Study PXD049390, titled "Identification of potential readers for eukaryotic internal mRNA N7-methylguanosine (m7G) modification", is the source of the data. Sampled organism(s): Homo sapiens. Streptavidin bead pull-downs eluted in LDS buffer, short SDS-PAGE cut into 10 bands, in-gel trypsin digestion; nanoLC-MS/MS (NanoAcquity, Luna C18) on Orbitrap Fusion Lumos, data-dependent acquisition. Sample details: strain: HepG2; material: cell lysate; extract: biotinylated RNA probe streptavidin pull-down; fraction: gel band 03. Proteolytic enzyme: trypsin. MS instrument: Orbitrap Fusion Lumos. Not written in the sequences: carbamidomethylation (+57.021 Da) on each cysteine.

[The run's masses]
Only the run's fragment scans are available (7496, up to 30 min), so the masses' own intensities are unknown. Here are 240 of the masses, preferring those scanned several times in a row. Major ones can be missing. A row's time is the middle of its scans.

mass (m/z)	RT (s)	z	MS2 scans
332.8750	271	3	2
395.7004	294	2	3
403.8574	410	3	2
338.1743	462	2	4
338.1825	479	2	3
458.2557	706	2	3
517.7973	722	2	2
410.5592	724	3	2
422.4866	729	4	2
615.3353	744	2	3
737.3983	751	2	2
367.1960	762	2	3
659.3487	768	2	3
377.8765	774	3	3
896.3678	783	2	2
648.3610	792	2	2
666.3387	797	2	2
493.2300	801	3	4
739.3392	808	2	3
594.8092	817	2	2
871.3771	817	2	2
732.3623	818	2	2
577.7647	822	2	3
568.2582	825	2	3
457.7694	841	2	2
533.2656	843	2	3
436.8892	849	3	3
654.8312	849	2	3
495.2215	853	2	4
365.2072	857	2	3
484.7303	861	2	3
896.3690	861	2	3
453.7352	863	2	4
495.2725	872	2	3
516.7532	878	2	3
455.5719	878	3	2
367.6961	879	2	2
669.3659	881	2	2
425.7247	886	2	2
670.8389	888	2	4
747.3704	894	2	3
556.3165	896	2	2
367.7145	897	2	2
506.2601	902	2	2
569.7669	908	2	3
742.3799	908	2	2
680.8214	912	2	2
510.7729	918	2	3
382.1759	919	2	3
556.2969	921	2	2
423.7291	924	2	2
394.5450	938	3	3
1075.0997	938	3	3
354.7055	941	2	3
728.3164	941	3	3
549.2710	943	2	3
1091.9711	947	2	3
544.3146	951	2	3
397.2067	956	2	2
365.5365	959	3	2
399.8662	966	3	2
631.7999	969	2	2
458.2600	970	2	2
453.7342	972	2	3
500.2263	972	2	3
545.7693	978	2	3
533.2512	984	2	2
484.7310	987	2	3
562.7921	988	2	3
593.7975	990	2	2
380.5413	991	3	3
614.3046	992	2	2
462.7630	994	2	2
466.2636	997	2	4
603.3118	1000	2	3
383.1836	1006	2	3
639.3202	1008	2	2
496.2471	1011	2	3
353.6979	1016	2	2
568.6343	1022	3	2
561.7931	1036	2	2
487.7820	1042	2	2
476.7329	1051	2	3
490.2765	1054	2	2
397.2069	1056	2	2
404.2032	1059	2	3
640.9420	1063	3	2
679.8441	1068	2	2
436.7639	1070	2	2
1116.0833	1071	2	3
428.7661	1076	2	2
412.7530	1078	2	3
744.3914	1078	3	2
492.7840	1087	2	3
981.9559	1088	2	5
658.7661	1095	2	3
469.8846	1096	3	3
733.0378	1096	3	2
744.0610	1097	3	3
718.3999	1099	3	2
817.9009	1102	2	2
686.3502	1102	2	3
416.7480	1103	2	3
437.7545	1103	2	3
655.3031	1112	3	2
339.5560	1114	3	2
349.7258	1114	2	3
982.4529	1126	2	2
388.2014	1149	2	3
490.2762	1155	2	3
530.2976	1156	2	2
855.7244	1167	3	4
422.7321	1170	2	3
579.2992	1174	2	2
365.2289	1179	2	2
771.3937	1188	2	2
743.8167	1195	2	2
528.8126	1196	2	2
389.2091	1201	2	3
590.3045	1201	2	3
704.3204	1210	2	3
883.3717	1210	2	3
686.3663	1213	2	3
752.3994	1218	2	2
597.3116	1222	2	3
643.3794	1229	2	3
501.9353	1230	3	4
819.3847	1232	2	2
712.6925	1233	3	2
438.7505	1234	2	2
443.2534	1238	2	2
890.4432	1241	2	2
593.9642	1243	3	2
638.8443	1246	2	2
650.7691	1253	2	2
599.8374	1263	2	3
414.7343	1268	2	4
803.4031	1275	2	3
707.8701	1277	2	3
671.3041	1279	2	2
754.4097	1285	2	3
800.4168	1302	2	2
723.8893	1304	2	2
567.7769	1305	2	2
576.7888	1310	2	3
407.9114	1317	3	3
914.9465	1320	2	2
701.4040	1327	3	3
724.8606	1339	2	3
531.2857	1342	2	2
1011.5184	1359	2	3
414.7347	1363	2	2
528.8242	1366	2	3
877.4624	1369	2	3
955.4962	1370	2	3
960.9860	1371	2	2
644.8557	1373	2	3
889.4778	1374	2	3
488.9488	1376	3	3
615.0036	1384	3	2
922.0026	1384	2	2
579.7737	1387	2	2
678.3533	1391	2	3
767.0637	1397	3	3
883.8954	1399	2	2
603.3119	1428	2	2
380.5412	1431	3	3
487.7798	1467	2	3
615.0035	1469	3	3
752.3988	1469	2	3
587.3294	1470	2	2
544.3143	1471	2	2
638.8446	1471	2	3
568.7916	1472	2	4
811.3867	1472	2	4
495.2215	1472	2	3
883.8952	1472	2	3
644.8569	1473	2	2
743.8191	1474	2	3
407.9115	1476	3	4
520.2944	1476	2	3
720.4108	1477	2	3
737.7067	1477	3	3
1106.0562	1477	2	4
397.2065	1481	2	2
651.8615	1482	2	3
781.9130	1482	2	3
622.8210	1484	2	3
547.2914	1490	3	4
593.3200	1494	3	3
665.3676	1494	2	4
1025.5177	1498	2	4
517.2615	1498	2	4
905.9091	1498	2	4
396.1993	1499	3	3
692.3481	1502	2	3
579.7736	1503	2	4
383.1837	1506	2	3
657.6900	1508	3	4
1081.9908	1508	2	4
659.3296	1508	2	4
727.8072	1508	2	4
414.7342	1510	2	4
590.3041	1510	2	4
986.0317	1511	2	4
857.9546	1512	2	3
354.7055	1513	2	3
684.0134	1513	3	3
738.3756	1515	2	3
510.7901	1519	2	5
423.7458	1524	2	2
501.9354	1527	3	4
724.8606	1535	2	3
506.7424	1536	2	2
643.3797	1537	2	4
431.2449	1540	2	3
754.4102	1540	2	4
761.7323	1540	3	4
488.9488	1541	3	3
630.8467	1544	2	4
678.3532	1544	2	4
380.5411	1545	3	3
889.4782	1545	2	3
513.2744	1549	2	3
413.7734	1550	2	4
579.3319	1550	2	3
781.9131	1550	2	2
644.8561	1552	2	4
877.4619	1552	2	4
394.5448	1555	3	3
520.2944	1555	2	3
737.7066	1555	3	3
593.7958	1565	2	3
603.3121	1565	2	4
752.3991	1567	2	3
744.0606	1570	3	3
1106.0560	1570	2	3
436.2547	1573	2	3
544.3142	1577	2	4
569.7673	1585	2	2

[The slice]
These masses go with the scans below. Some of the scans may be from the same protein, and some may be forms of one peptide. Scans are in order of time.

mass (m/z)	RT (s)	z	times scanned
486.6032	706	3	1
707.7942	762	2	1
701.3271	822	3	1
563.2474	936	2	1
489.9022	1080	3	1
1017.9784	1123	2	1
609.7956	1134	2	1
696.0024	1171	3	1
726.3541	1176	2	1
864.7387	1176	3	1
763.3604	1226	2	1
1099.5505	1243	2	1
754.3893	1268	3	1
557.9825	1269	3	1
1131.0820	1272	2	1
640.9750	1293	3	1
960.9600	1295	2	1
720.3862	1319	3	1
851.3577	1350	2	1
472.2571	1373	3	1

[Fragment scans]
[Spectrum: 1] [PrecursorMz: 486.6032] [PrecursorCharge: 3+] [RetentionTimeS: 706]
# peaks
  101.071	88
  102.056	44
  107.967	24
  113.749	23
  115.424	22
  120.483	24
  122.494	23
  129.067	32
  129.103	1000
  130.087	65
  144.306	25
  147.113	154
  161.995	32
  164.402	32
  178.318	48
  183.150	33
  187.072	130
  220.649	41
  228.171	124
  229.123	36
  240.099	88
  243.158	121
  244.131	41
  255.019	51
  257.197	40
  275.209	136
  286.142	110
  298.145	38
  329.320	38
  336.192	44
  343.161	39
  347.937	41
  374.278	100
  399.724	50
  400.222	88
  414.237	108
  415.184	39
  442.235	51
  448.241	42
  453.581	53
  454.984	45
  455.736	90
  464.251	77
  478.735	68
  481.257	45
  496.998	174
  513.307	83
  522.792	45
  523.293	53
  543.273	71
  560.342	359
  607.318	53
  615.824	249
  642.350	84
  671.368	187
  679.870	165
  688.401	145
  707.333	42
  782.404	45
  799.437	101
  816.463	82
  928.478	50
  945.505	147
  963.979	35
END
Putative IDs: {"VKDAVEQQGEVKK": "almost certain"}
Source protein: Cell growth-regulating nucleolar protein (LYAR, Q9NX58)
Fragment assignments: y1 at 147.113, y2 at 275.209, y3 at 374.278, y5 at 560.342, y6 at 688.401, y7 at 816.463, y8 at 945.505, y9 2+ at 522.792, y11 2+ at 615.824, y12 2+ at 679.870, y12 3+ at 453.581, b2 at 228.171, b4 at 414.237, b5 at 513.307, b6 at 642.350, y1-H2O at 129.103, y1-NH3 at 130.087, y2-H2O at 257.197, y4-H2O 2+ at 243.158, y6-NH3 2+ at 336.192, y7-NH3 at 799.437, y7-NH3 2+ at 400.222, y8-NH3 at 928.478, y8-H2O 2+ at 464.251, internal DA at 187.072, internal KD at 244.131, internal DAV at 286.142, internal DAVE at 415.184, Imm-Q at 101.071, Imm-E at 102.056, y9 2+ isotope at 523.293

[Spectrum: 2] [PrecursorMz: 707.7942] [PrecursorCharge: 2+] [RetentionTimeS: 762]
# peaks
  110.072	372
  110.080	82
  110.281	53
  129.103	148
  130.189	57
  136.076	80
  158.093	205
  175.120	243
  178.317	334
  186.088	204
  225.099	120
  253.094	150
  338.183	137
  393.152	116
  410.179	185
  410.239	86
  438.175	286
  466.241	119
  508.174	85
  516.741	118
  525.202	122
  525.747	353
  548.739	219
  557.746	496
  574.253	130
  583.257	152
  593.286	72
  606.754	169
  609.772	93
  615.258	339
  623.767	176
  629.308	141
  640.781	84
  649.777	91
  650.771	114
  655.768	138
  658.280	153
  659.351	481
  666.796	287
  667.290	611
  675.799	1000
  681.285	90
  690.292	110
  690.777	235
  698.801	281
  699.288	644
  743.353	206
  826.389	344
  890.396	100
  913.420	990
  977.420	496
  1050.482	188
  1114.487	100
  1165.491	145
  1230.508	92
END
Putative IDs: {"NADHSM(+15.99)NYQYR": "almost certain"}
Source protein: Interleukin enhancer-binding factor 3 (ILF3, Q12906)
Fragment assignments: y1 at 175.120, y2 at 338.183, y3 at 466.241, y4 at 629.308, y5 at 743.353, y6 at 890.396, y7 at 977.420, y8 at 1114.487, y8 2+ at 557.746, y9 2+ at 615.258, y10 2+ at 650.771, b2 at 186.088, b4 at 438.175, b5 at 525.202, y6-CH4SO at 826.389, y7-CH4SO at 913.420, y8-CH4SO at 1050.482, y8-CH4SO 2+ at 525.747, y8-H2O 2+ at 548.739, y9-CH4SO 2+ at 583.257, y9-NH3 2+ at 606.754, b5-NH3 at 508.174, a2 at 158.093, a4 at 410.179, prec-CH4SO 2+ at 675.799, prec-H2O 2+ at 698.801, prec-NH3 2+ at 699.288, Imm-H at 110.072, Imm-Y at 136.076

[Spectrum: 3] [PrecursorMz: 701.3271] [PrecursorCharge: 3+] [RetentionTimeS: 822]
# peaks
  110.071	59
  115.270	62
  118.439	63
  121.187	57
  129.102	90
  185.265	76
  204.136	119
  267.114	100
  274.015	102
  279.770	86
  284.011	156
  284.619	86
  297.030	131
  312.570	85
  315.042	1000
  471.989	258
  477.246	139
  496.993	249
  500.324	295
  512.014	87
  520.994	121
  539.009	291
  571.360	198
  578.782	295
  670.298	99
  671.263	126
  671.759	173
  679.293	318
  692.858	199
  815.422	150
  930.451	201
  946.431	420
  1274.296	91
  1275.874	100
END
Putative IDs: {"LPEHPEGGEPEDDEAPAKGK": "highly likely"}
Source protein: Cell growth-regulating nucleolar protein (LYAR, Q9NX58)
Fragment assignments: y2 at 204.136, y5 at 500.324, y6 at 571.360, y8 at 815.422, y9 at 930.451, y11 2+ at 578.782, b4 at 477.246, b9 at 946.431, y1-H2O at 129.102, Imm-H at 110.071

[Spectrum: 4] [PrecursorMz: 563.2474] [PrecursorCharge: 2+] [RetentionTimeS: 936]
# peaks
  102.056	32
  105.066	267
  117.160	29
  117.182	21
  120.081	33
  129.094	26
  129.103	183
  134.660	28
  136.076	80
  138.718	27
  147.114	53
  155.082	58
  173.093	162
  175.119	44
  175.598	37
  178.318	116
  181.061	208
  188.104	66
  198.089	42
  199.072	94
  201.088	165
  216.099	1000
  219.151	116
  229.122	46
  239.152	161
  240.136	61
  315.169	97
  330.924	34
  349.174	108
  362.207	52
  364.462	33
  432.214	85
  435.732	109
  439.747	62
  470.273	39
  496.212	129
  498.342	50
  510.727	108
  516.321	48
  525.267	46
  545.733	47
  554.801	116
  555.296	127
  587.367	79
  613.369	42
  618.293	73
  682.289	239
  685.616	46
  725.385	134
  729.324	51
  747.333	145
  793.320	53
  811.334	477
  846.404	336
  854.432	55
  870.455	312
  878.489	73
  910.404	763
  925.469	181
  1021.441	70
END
Putative IDs: {"SQVEWM(+15.99)SDK": "almost certain"}
Source protein: Cleavage and polyadenylation specificity factor subunit 2 (CPSF2, Q9P2I0)
Fragment assignments: y1 at 147.114, y3 at 349.174, y4 at 496.212, y5 at 682.289, y6 at 811.334, y7 at 910.404, b2 at 216.099, b3 at 315.169, y1-H2O at 129.103, y4-CH4SO at 432.214, y5-CH4SO at 618.293, y6-CH4SO at 747.333, y6-H2O at 793.320, y7-CH4SO at 846.404, y8-NH3 at 1021.441, y8-H2O 2+ at 510.727, b2-H2O at 198.089, b2-NH3 at 199.072, a2 at 188.104, internal VE at 229.122, Imm-E at 102.056

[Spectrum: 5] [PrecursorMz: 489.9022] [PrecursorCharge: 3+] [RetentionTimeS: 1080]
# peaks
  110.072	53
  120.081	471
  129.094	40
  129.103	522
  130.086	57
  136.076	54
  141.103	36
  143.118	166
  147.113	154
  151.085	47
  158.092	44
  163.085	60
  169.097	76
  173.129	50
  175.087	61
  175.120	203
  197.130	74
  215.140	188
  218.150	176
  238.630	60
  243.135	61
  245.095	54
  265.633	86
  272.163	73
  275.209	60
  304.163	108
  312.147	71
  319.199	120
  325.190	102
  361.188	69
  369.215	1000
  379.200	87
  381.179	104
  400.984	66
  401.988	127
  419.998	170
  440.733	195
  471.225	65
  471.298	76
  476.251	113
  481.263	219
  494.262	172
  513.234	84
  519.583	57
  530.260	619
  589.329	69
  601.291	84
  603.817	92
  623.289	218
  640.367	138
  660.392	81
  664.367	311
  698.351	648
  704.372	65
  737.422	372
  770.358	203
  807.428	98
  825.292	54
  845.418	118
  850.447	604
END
Putative IDs: {"KSYPM(+15.99)FPAPEER": "almost certain"}
Source protein: Cleavage and polyadenylation specificity factor subunit 2 (CPSF2, Q9P2I0)
Fragment assignments: y1 at 175.120, y2 at 304.163, y4 at 530.260, y4 2+ at 265.633, y5 at 601.291, y6 at 698.351, y7 at 845.418, b3 at 379.200, b4 at 476.251, b4 2+ at 238.630, b5 at 623.289, b5 2+ at 312.147, b6 at 770.358, y1-NH3 at 158.092, y4-NH3 at 513.234, b3-H2O at 361.188, Imm-F at 120.081, Imm-Y at 136.076

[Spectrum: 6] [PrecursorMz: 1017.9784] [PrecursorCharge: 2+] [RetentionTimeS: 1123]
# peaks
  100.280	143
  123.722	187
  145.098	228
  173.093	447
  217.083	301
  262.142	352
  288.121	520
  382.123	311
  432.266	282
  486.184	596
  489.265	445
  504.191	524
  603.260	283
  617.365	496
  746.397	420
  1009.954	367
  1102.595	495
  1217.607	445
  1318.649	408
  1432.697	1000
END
Putative IDs: {"TADSEVNTDQDIEKNLDK": "almost certain"}
Source protein: RING finger protein 214 (RNF214, Q8ND24)
Fragment assignments: y2 at 262.142, y4 at 489.265, y5 at 617.365, y6 at 746.397, y9 at 1102.595, y10 at 1217.607, y11 at 1318.649, y12 at 1432.697, b2 at 173.093, b3 at 288.121, b5 at 504.191, b6 at 603.260, b5-H2O at 486.184, a2 at 145.098, internal SE at 217.083

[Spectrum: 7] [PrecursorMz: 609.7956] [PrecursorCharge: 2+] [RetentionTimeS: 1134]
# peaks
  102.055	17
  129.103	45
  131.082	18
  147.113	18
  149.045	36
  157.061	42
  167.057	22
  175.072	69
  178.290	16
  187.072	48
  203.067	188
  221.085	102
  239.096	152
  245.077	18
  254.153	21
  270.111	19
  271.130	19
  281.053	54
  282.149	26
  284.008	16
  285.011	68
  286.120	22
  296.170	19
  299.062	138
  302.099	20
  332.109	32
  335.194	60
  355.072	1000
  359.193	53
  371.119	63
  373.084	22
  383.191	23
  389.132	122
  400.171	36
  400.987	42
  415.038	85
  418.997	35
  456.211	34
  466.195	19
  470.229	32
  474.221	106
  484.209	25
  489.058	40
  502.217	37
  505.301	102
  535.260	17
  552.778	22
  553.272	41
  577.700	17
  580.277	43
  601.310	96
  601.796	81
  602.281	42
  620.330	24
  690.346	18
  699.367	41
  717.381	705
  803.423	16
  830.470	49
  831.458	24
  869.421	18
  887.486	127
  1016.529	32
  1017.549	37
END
Putative IDs: {"SDEGLPDGLSTK": "almost certain"}
Source protein: RING finger protein 214 (RNF214, Q8ND24)
Fragment assignments: y1 at 147.113, y3 at 335.194, y5 at 505.301, y6 at 620.330, y7 at 717.381, y7 2+ at 359.193, y8 at 830.470, y9 at 887.486, y10 at 1016.529, b2 at 203.067, b3 at 332.109, b4 at 389.132, b5 at 502.217, y1-H2O at 129.103, y7-H2O at 699.367, b4-H2O at 371.119, b5-H2O at 484.209, a2 at 175.072, a5 at 474.221, internal PDG at 270.111, internal DEG at 302.099, internal GLPD at 383.191, internal PDGLS at 470.229, Imm-E at 102.055

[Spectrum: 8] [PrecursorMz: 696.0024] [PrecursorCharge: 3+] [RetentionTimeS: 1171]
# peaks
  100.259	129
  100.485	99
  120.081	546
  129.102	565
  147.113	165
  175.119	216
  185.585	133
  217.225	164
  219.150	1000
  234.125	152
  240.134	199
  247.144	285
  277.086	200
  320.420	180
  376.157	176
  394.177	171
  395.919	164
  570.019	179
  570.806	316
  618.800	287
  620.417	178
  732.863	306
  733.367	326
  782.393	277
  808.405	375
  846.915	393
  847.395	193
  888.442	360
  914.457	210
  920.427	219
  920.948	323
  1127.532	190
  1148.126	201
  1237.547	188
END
Putative IDs: {"FVM(+15.99)EVEVDGQKFQGAGSNK": "highly likely"}
Source protein: Interleukin enhancer-binding factor 3 (ILF3, Q12906)
Fragment assignments: y1 at 147.113, y8 at 808.405, y12 2+ at 618.800, y14 2+ at 732.863, y15 2+ at 782.393, y16 2+ at 846.915, y17 2+ at 920.427, b2 at 247.144, b3 at 394.177, y1-H2O at 129.102, a2 at 219.150, internal M(+15.99)E at 277.086, internal VM(+15.99)E at 376.157, Imm-F at 120.081, y14 2+ isotope at 733.367

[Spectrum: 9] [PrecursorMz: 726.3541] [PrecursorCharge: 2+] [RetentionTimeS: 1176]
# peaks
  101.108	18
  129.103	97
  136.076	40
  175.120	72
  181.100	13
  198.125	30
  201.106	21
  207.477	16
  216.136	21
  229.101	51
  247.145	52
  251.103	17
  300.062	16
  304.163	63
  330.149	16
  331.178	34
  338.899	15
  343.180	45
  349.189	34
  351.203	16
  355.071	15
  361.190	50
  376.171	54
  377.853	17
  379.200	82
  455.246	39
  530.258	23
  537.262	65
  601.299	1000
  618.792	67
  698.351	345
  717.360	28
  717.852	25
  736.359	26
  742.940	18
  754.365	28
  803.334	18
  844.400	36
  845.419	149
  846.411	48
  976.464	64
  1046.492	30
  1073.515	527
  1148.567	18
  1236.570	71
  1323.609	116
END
Relative to scan 5, the neutral mass is about 15.99 Da lighter. Recurring here: that scan's b3, y1, y2, y4, y5, y6 and y7. Moved by the same mass: that scan's b6 to 754.365.
Putative IDs: {"KSYPMFPAPEER": "almost certain"}
Source protein: Cleavage and polyadenylation specificity factor subunit 2 (CPSF2, Q9P2I0)
Fragment assignments: y1 at 175.120, y2 at 304.163, y4 at 530.258, y5 at 601.299, y6 at 698.351, y7 at 845.419, y8 at 976.464, y9 at 1073.515, y9 2+ at 537.262, y10 at 1236.570, y10 2+ at 618.792, y11 at 1323.609, b2 at 216.136, b3 at 379.200, b6 at 754.365, b2-H2O at 198.125, b3-H2O at 361.190, b6-H2O at 736.359, a1 at 101.108, a3 at 351.203, prec-H2O 2+ at 717.360, prec-NH3 2+ at 717.852, internal PM-CO at 201.106, internal PM at 229.101, internal SY at 251.103, internal PMF at 376.171, Imm-Y at 136.076

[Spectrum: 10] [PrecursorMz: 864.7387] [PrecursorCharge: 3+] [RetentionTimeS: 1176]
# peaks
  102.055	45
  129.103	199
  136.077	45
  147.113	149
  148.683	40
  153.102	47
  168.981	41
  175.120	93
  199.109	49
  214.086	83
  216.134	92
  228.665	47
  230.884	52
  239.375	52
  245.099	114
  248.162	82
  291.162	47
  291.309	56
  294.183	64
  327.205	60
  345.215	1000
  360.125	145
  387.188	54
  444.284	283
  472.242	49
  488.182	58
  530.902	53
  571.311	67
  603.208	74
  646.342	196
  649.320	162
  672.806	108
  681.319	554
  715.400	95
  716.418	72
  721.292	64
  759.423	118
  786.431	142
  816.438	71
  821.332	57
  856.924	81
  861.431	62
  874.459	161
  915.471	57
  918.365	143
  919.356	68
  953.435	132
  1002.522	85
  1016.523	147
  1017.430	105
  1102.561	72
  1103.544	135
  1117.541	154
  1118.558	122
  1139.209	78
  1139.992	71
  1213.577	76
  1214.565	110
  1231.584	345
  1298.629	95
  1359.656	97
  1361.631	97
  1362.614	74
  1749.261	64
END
Putative IDs: {"SKLESGLTNGDEPM(+15.99)DQDLSDVPTK": "almost certain"}
Source protein: Cleavage and polyadenylation specificity factor subunit 2 (CPSF2, Q9P2I0)
Fragment assignments: y1 at 147.113, y2 at 248.162, y3 at 345.215, y4 at 444.284, y6 at 646.342, y7 at 759.423, y8 at 874.459, y9 at 1002.522, y10 at 1117.541, y12 at 1361.631, y12 2+ at 681.319, b2 at 216.134, b7 at 715.400, b8 at 816.438, b12 at 1231.584, y1-H2O at 129.103, y3-H2O at 327.205, y12-CH4SO 2+ at 649.320, y12-NH3 2+ at 672.806, b2-NH3 at 199.109, b12-H2O at 1213.577, b12-NH3 at 1214.565, internal PM(+15.99)D at 360.125, internal LESG at 387.188, internal PM(+15.99)DQ at 488.182, internal PM(+15.99)DQD at 603.208, Imm-E at 102.055

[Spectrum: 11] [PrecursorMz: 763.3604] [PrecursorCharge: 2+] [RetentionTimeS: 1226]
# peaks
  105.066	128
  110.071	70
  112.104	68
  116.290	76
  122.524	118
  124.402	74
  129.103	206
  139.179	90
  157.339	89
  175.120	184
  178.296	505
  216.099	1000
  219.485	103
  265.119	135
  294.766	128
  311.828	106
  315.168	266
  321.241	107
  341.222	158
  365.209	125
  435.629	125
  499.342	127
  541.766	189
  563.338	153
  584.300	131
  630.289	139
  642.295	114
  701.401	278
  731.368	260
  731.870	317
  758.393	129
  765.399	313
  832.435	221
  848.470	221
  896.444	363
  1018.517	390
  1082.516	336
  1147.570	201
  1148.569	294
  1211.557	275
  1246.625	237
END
Relative to scan 4, the neutral mass is about 400.23 Da heavier. The peaks in common include that scan's b2 and b3. Moved by the same mass: that scan's y4 to 896.444 (y7 here), y5 to 1082.516 (y8 here), y6 to 1211.557 (y9 here).
Putative IDs: {"SQVEWMSDKLM(+15.99)R": "almost certain"}
Source protein: Cleavage and polyadenylation specificity factor subunit 2 (CPSF2, Q9P2I0)
Fragment assignments: y1 at 175.120, y4 at 563.338, y6 at 765.399, y7 at 896.444, y8 at 1082.516, y8 2+ at 541.766, y9 at 1211.557, b2 at 216.099, b3 at 315.168, b5 at 630.289, y6-CH4SO at 701.401, y7-CH4SO at 832.435, y8-CH4SO at 1018.517, y9-CH4SO at 1147.570, y10-CH4SO at 1246.625, prec-CH4SO 2+ at 731.368, prec-CH4SO 2+ isotope at 731.870

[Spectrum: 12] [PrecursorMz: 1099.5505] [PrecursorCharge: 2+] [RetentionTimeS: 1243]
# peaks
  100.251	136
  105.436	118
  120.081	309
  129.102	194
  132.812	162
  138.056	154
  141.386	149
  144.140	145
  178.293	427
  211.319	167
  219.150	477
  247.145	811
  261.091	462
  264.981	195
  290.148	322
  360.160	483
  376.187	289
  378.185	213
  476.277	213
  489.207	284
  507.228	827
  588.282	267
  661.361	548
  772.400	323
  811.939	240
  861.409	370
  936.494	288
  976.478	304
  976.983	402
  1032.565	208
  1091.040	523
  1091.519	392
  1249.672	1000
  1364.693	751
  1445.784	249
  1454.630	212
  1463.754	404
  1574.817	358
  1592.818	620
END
Putative IDs: {"FVMEVEVDGQKFQGAGSNKK": "almost certain"}
Source protein: Interleukin enhancer-binding factor 3 (ILF3, Q12906)
Fragment assignments: y4 at 476.277, y7 at 661.361, y9 at 936.494, y12 at 1249.672, y13 at 1364.693, y14 at 1463.754, y15 at 1592.818, y18 2+ at 976.478, b2 at 247.145, b3 at 378.185, b4 at 507.228, y1-H2O at 129.102, y8-NH3 at 772.400, y15-H2O at 1574.817, b5-H2O at 588.282, a2 at 219.150, prec-NH3 2+ at 1091.040, internal ME at 261.091, internal VME at 360.160, Imm-F at 120.081, y18 2+ isotope at 976.983

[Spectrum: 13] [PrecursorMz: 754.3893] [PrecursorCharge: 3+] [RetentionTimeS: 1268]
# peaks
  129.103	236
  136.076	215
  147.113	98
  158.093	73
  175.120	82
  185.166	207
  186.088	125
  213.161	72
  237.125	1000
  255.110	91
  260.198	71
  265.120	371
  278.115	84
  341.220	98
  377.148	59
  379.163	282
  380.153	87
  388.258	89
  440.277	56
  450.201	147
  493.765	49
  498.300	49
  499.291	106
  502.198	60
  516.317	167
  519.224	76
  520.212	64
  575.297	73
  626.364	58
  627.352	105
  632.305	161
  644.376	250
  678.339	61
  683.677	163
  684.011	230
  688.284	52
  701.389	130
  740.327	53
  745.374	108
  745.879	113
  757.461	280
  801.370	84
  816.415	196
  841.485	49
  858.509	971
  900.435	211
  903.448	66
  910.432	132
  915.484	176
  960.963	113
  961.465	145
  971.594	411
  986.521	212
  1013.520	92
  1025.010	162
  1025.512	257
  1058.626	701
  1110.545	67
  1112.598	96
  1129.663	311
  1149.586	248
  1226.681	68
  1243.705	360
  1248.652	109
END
Putative IDs: {"IVKDGEEEIVYAVDFNHKR": "almost certain"}
Source protein: Cleavage and polyadenylation specificity factor subunit 2 (CPSF2, Q9P2I0)
Fragment assignments: y1 at 175.120, y3 at 440.277, y5 at 701.389, y6 at 816.415, y7 at 915.484, y8 at 986.521, y8 2+ at 493.765, y9 at 1149.586, y9 2+ at 575.297, y10 at 1248.652, y15 2+ at 903.448, y16 2+ at 960.963, y17 2+ at 1025.010, y17 3+ at 683.677, b2 at 213.161, b8 at 900.435, b9 at 1013.520, b10 at 1112.598, y1-NH3 at 158.093, a2 at 185.166, internal DFN at 377.148, Imm-Y at 136.076, y17 3+ isotope at 684.011, y16 2+ isotope at 961.465, y17 2+ isotope at 1025.512
Probable second peptide in the scan: TYNASITLQQQLK, charge 2, m/z 754.41; its peaks: y1 at 147.113, y2 at 260.198, b2 at 265.120, b3 at 379.163, y3 at 388.258, b4 at 450.201, y4 at 516.317, y5 at 644.376, y6 at 757.461, y7 at 858.509, y8 at 971.594, y9 at 1058.626, y10 at 1129.663, y11 at 1243.705

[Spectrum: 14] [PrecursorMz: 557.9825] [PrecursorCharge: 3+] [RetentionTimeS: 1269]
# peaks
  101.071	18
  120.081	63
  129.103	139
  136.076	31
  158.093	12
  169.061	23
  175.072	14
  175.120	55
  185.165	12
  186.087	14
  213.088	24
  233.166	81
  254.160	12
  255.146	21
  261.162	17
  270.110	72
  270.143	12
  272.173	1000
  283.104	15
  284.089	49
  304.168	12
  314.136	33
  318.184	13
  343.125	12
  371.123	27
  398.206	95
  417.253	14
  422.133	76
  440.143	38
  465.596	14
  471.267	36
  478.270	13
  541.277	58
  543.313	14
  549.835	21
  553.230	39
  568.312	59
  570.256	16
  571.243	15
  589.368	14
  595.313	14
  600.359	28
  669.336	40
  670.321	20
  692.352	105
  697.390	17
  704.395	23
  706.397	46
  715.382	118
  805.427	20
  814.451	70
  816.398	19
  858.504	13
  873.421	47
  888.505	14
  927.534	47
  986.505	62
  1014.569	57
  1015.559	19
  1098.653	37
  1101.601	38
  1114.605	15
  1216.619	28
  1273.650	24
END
Putative IDs: {"LFPDTPLALDAN(+0.98)KKK": "about even"}
Source protein: Interleukin enhancer-binding factor 3 (ILF3, Q12906), if the peptide is right
Fragment assignments: y5 at 589.368, y6 at 704.395, y8 at 888.505, y10 at 1098.653, y10 2+ at 549.835, y11 2+ at 600.359, y13 2+ at 706.397, y13 3+ at 471.267, b2 at 261.162, y1-H2O at 129.103, y13-H2O 2+ at 697.390, a2 at 233.166, Imm-F at 120.081

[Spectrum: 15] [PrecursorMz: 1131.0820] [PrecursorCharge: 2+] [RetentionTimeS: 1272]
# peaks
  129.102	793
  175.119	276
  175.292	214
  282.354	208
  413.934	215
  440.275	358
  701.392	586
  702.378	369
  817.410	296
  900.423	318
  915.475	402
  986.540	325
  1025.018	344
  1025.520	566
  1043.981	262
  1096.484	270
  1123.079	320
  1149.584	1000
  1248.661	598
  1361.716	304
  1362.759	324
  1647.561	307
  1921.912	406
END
Same neutral mass as scan 13, in a different charge state and at about the same time. The peaks in common include that scan's b8, y1, y3, y5, y7, y9, y10 and y17 2+.
Putative IDs: {"IVKDGEEEIVYAVDFNHKR": "highly likely"}
Source protein: Cleavage and polyadenylation specificity factor subunit 2 (CPSF2, Q9P2I0)
Fragment assignments: y1 at 175.119, y3 at 440.275, y5 at 701.392, y7 at 915.475, y9 at 1149.584, y10 at 1248.661, y11 at 1361.716, y17 2+ at 1025.018, b8 at 900.423, y17 2+ isotope at 1025.520

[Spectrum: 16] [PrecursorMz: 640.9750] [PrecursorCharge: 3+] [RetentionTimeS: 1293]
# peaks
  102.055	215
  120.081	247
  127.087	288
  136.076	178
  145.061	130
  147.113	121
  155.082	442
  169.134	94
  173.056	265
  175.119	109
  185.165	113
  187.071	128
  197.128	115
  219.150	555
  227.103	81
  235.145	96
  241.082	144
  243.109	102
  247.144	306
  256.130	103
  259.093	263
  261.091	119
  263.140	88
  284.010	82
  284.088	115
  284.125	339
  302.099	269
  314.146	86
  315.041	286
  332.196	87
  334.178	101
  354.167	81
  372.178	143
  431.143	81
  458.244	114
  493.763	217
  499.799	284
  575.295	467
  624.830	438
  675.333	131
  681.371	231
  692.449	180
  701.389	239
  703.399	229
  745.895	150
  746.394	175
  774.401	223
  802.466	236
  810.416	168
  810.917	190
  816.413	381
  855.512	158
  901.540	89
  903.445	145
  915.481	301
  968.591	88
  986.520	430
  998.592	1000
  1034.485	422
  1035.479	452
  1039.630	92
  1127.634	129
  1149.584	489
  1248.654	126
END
Relative to scan 13, this peptide measures about 340.24 Da lighter. Recurring here: that scan's y6, y7, y8, y8 2+, y9, y9 2+, y10 and y15 2+.
Putative IDs: {"DGEEEIVYAVDFNHKR": "almost certain"}
Source protein: Cleavage and polyadenylation specificity factor subunit 2 (CPSF2, Q9P2I0)
Fragment assignments: y1 at 175.119, y5 at 701.389, y6 at 816.413, y7 at 915.481, y7 2+ at 458.244, y8 at 986.520, y8 2+ at 493.763, y9 at 1149.584, y9 2+ at 575.295, y10 at 1248.654, y10 2+ at 624.830, y11 2+ at 681.371, y12 2+ at 745.895, y13 2+ at 810.416, y15 2+ at 903.445, b2 at 173.056, b3 at 302.099, b4 at 431.143, b3-H2O at 284.088, a2 at 145.061, internal VYA at 334.178, internal EEI-H2O at 354.167, internal EEI at 372.178, Imm-E at 102.055, Imm-F at 120.081, Imm-Y at 136.076, y12 2+ isotope at 746.394, y13 2+ isotope at 810.917
Probable second peptide in the scan: FVMEVEVDGQK, charge 2, m/z 640.81; its peaks: y1 at 147.113, b2 at 247.144, y3 at 332.196, y6 at 675.333, y7 at 774.401, y9 at 1034.485

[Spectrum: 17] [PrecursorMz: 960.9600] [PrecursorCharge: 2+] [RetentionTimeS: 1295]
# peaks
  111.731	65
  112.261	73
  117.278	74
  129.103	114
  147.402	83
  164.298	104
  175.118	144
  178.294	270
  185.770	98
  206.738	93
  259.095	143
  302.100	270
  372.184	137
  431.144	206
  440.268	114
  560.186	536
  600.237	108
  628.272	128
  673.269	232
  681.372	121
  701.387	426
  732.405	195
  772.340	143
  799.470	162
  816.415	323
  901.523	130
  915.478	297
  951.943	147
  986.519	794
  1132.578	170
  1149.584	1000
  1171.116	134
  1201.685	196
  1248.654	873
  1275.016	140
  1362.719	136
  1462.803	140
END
The same neutral mass as scan 16, at another charge and at about the same time. The peaks in common include scan 16's y1, y5, y6, y7, y8, y9, y10 and y11 2+.
Putative IDs: {"DGEEEIVYAVDFNHKR": "almost certain"}
Source protein: Cleavage and polyadenylation specificity factor subunit 2 (CPSF2, Q9P2I0)
Fragment assignments: y1 at 175.118, y5 at 701.387, y6 at 816.415, y7 at 915.478, y8 at 986.519, y9 at 1149.584, y10 at 1248.654, y11 2+ at 681.372, b3 at 302.100, b4 at 431.144, b5 at 560.186, b6 at 673.269, b7 at 772.340, internal EE at 259.095

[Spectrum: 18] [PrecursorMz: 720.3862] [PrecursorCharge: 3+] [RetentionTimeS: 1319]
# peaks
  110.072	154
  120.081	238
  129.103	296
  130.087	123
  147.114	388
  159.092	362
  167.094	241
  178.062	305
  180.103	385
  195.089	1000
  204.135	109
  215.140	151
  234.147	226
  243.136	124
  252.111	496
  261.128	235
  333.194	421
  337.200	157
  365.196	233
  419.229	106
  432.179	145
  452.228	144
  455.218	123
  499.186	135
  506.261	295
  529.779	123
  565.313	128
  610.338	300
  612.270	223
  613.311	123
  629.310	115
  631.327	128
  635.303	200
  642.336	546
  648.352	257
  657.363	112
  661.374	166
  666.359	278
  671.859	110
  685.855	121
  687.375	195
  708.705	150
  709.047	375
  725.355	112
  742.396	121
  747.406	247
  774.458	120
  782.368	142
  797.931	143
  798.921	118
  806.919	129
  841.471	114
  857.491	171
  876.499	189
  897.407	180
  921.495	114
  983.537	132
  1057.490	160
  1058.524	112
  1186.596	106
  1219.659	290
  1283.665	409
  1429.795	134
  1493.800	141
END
Putative IDs: {"GHGLSITPLPAGHM(+15.99)IGGTIWK": "almost certain"}
Source protein: Cleavage and polyadenylation specificity factor subunit 2 (CPSF2, Q9P2I0)
Fragment assignments: y1 at 147.114, y2 at 333.194, y6 at 661.374, y7 at 774.458, y8 at 921.495, y9 2+ at 529.779, y12 at 1283.665, y12 2+ at 642.336, y14 at 1493.800, y14 2+ at 747.406, y15 2+ at 797.931, b2 at 195.089, b3 at 252.111, b4 at 365.196, b5 at 452.228, b6 at 565.313, b7 at 666.359, b9 at 876.499, b17 2+ at 806.919, y1-H2O at 129.103, y1-NH3 at 130.087, y8-CH4SO at 857.491, y12-CH4SO at 1219.659, y12-CH4SO 2+ at 610.338, y14-CH4SO at 1429.795, b7-H2O at 648.352, a2 at 167.094, a4 at 337.200, internal IT at 215.140, internal M(+15.99)I at 261.128, Imm-H at 110.072, Imm-W at 159.092

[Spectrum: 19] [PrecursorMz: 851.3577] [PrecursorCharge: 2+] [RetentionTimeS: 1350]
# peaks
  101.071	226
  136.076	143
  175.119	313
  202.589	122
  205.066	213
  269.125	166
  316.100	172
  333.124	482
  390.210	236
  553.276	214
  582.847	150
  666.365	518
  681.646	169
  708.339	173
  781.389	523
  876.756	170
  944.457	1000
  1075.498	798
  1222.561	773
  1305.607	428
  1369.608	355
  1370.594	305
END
Putative IDs: {"M(+15.99)GQM(+15.99)FMYDLYQSR": "almost certain"}
Source protein: Cleavage and polyadenylation specificity factor subunit 2 (CPSF2, Q9P2I0)
Fragment assignments: y1 at 175.119, y3 at 390.210, y4 at 553.276, y5 at 666.365, y6 at 781.389, y7 at 944.457, y8 at 1075.498, y9 at 1222.561, y10 at 1369.608, b2 at 205.066, b3 at 333.124, y10-CH4SO at 1305.607, b3-CH4SO at 269.125, b3-NH3 at 316.100, Imm-Q at 101.071, Imm-Y at 136.076

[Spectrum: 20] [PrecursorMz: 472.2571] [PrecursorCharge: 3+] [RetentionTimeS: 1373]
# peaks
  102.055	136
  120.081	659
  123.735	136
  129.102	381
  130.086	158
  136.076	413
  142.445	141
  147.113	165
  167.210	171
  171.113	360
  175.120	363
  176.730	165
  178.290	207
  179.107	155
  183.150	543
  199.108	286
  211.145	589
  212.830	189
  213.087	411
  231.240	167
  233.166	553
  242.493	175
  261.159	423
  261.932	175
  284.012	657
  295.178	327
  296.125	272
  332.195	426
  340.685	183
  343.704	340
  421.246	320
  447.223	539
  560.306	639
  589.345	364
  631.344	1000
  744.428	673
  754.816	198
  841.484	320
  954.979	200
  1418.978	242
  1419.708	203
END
Putative IDs: {"LFPDTPLALDANK": "almost certain"}
Source protein: Interleukin enhancer-binding factor 3 (ILF3, Q12906)
Fragment assignments: y1 at 147.113, y3 at 332.195, y4 at 447.223, y5 at 560.306, y6 at 631.344, y7 at 744.428, y8 at 841.484, y8 2+ at 421.246, b2 at 261.159, y1-H2O at 129.102, y1-NH3 at 130.086, a2 at 233.166, internal TP-CO at 171.113, internal PL-CO at 183.150, internal TP at 199.108, internal PL at 211.145, internal PD at 213.087, Imm-F at 120.081

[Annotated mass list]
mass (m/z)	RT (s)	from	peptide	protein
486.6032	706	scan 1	VKDAVEQQGEVKK	LYAR
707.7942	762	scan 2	NADHSM(+15.99)NYQYR	ILF3
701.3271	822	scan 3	LPEHPEGGEPEDDEAPAKGK	LYAR
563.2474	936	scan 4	SQVEWM(+15.99)SDK	CPSF2
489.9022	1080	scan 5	KSYPM(+15.99)FPAPEER	CPSF2
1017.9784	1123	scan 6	TADSEVNTDQDIEKNLDK	RNF214
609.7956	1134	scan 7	SDEGLPDGLSTK	RNF214
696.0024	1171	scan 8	FVM(+15.99)EVEVDGQKFQGAGSNK	ILF3
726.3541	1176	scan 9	KSYPMFPAPEER	CPSF2
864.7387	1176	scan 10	SKLESGLTNGDEPM(+15.99)DQDLSDVPTK	CPSF2
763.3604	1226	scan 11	SQVEWMSDKLM(+15.99)R	CPSF2
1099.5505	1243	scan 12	FVMEVEVDGQKFQGAGSNKK	ILF3
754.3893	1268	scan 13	IVKDGEEEIVYAVDFNHKR	CPSF2
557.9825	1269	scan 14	LFPDTPLALDAN(+0.98)KKK (uncertain)	ILF3, if the peptide is right
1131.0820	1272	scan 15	IVKDGEEEIVYAVDFNHKR	CPSF2
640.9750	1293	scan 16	DGEEEIVYAVDFNHKR	CPSF2
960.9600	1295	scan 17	DGEEEIVYAVDFNHKR	CPSF2
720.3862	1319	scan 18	GHGLSITPLPAGHM(+15.99)IGGTIWK	CPSF2
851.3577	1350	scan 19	M(+15.99)GQM(+15.99)FMYDLYQSR	CPSF2
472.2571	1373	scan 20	LFPDTPLALDANK	ILF3

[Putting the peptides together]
- Scans 1 and 3: 2 peptides of Cell growth-regulating nucleolar protein (LYAR, Q9NX58). These scans cover residues 174-186 and 289-308 of its 379 residues.
- Scans 2, 8, 12 and 20: 4 peptides of Interleukin enhancer-binding factor 3 (ILF3, Q12906). These scans cover residues 555-574, 588-600 and 884-894 of its 894 residues. Scan 14 may belong here too.
- Scans 4, 5, 9, 10, 11, 13, 15, 16, 17, 18 and 19: 8 peptides of Cleavage and polyadenylation specificity factor subunit 2 (CPSF2, Q9P2I0). These scans cover residues 93-105, 141-180, 282-293, 459-470 and 498-521 of its 782 residues.
- Scans 6 and 7: 2 peptides of RING finger protein 214 (RNF214, Q8ND24). These scans cover residues 27-38 and 211-228 of its 703 residues.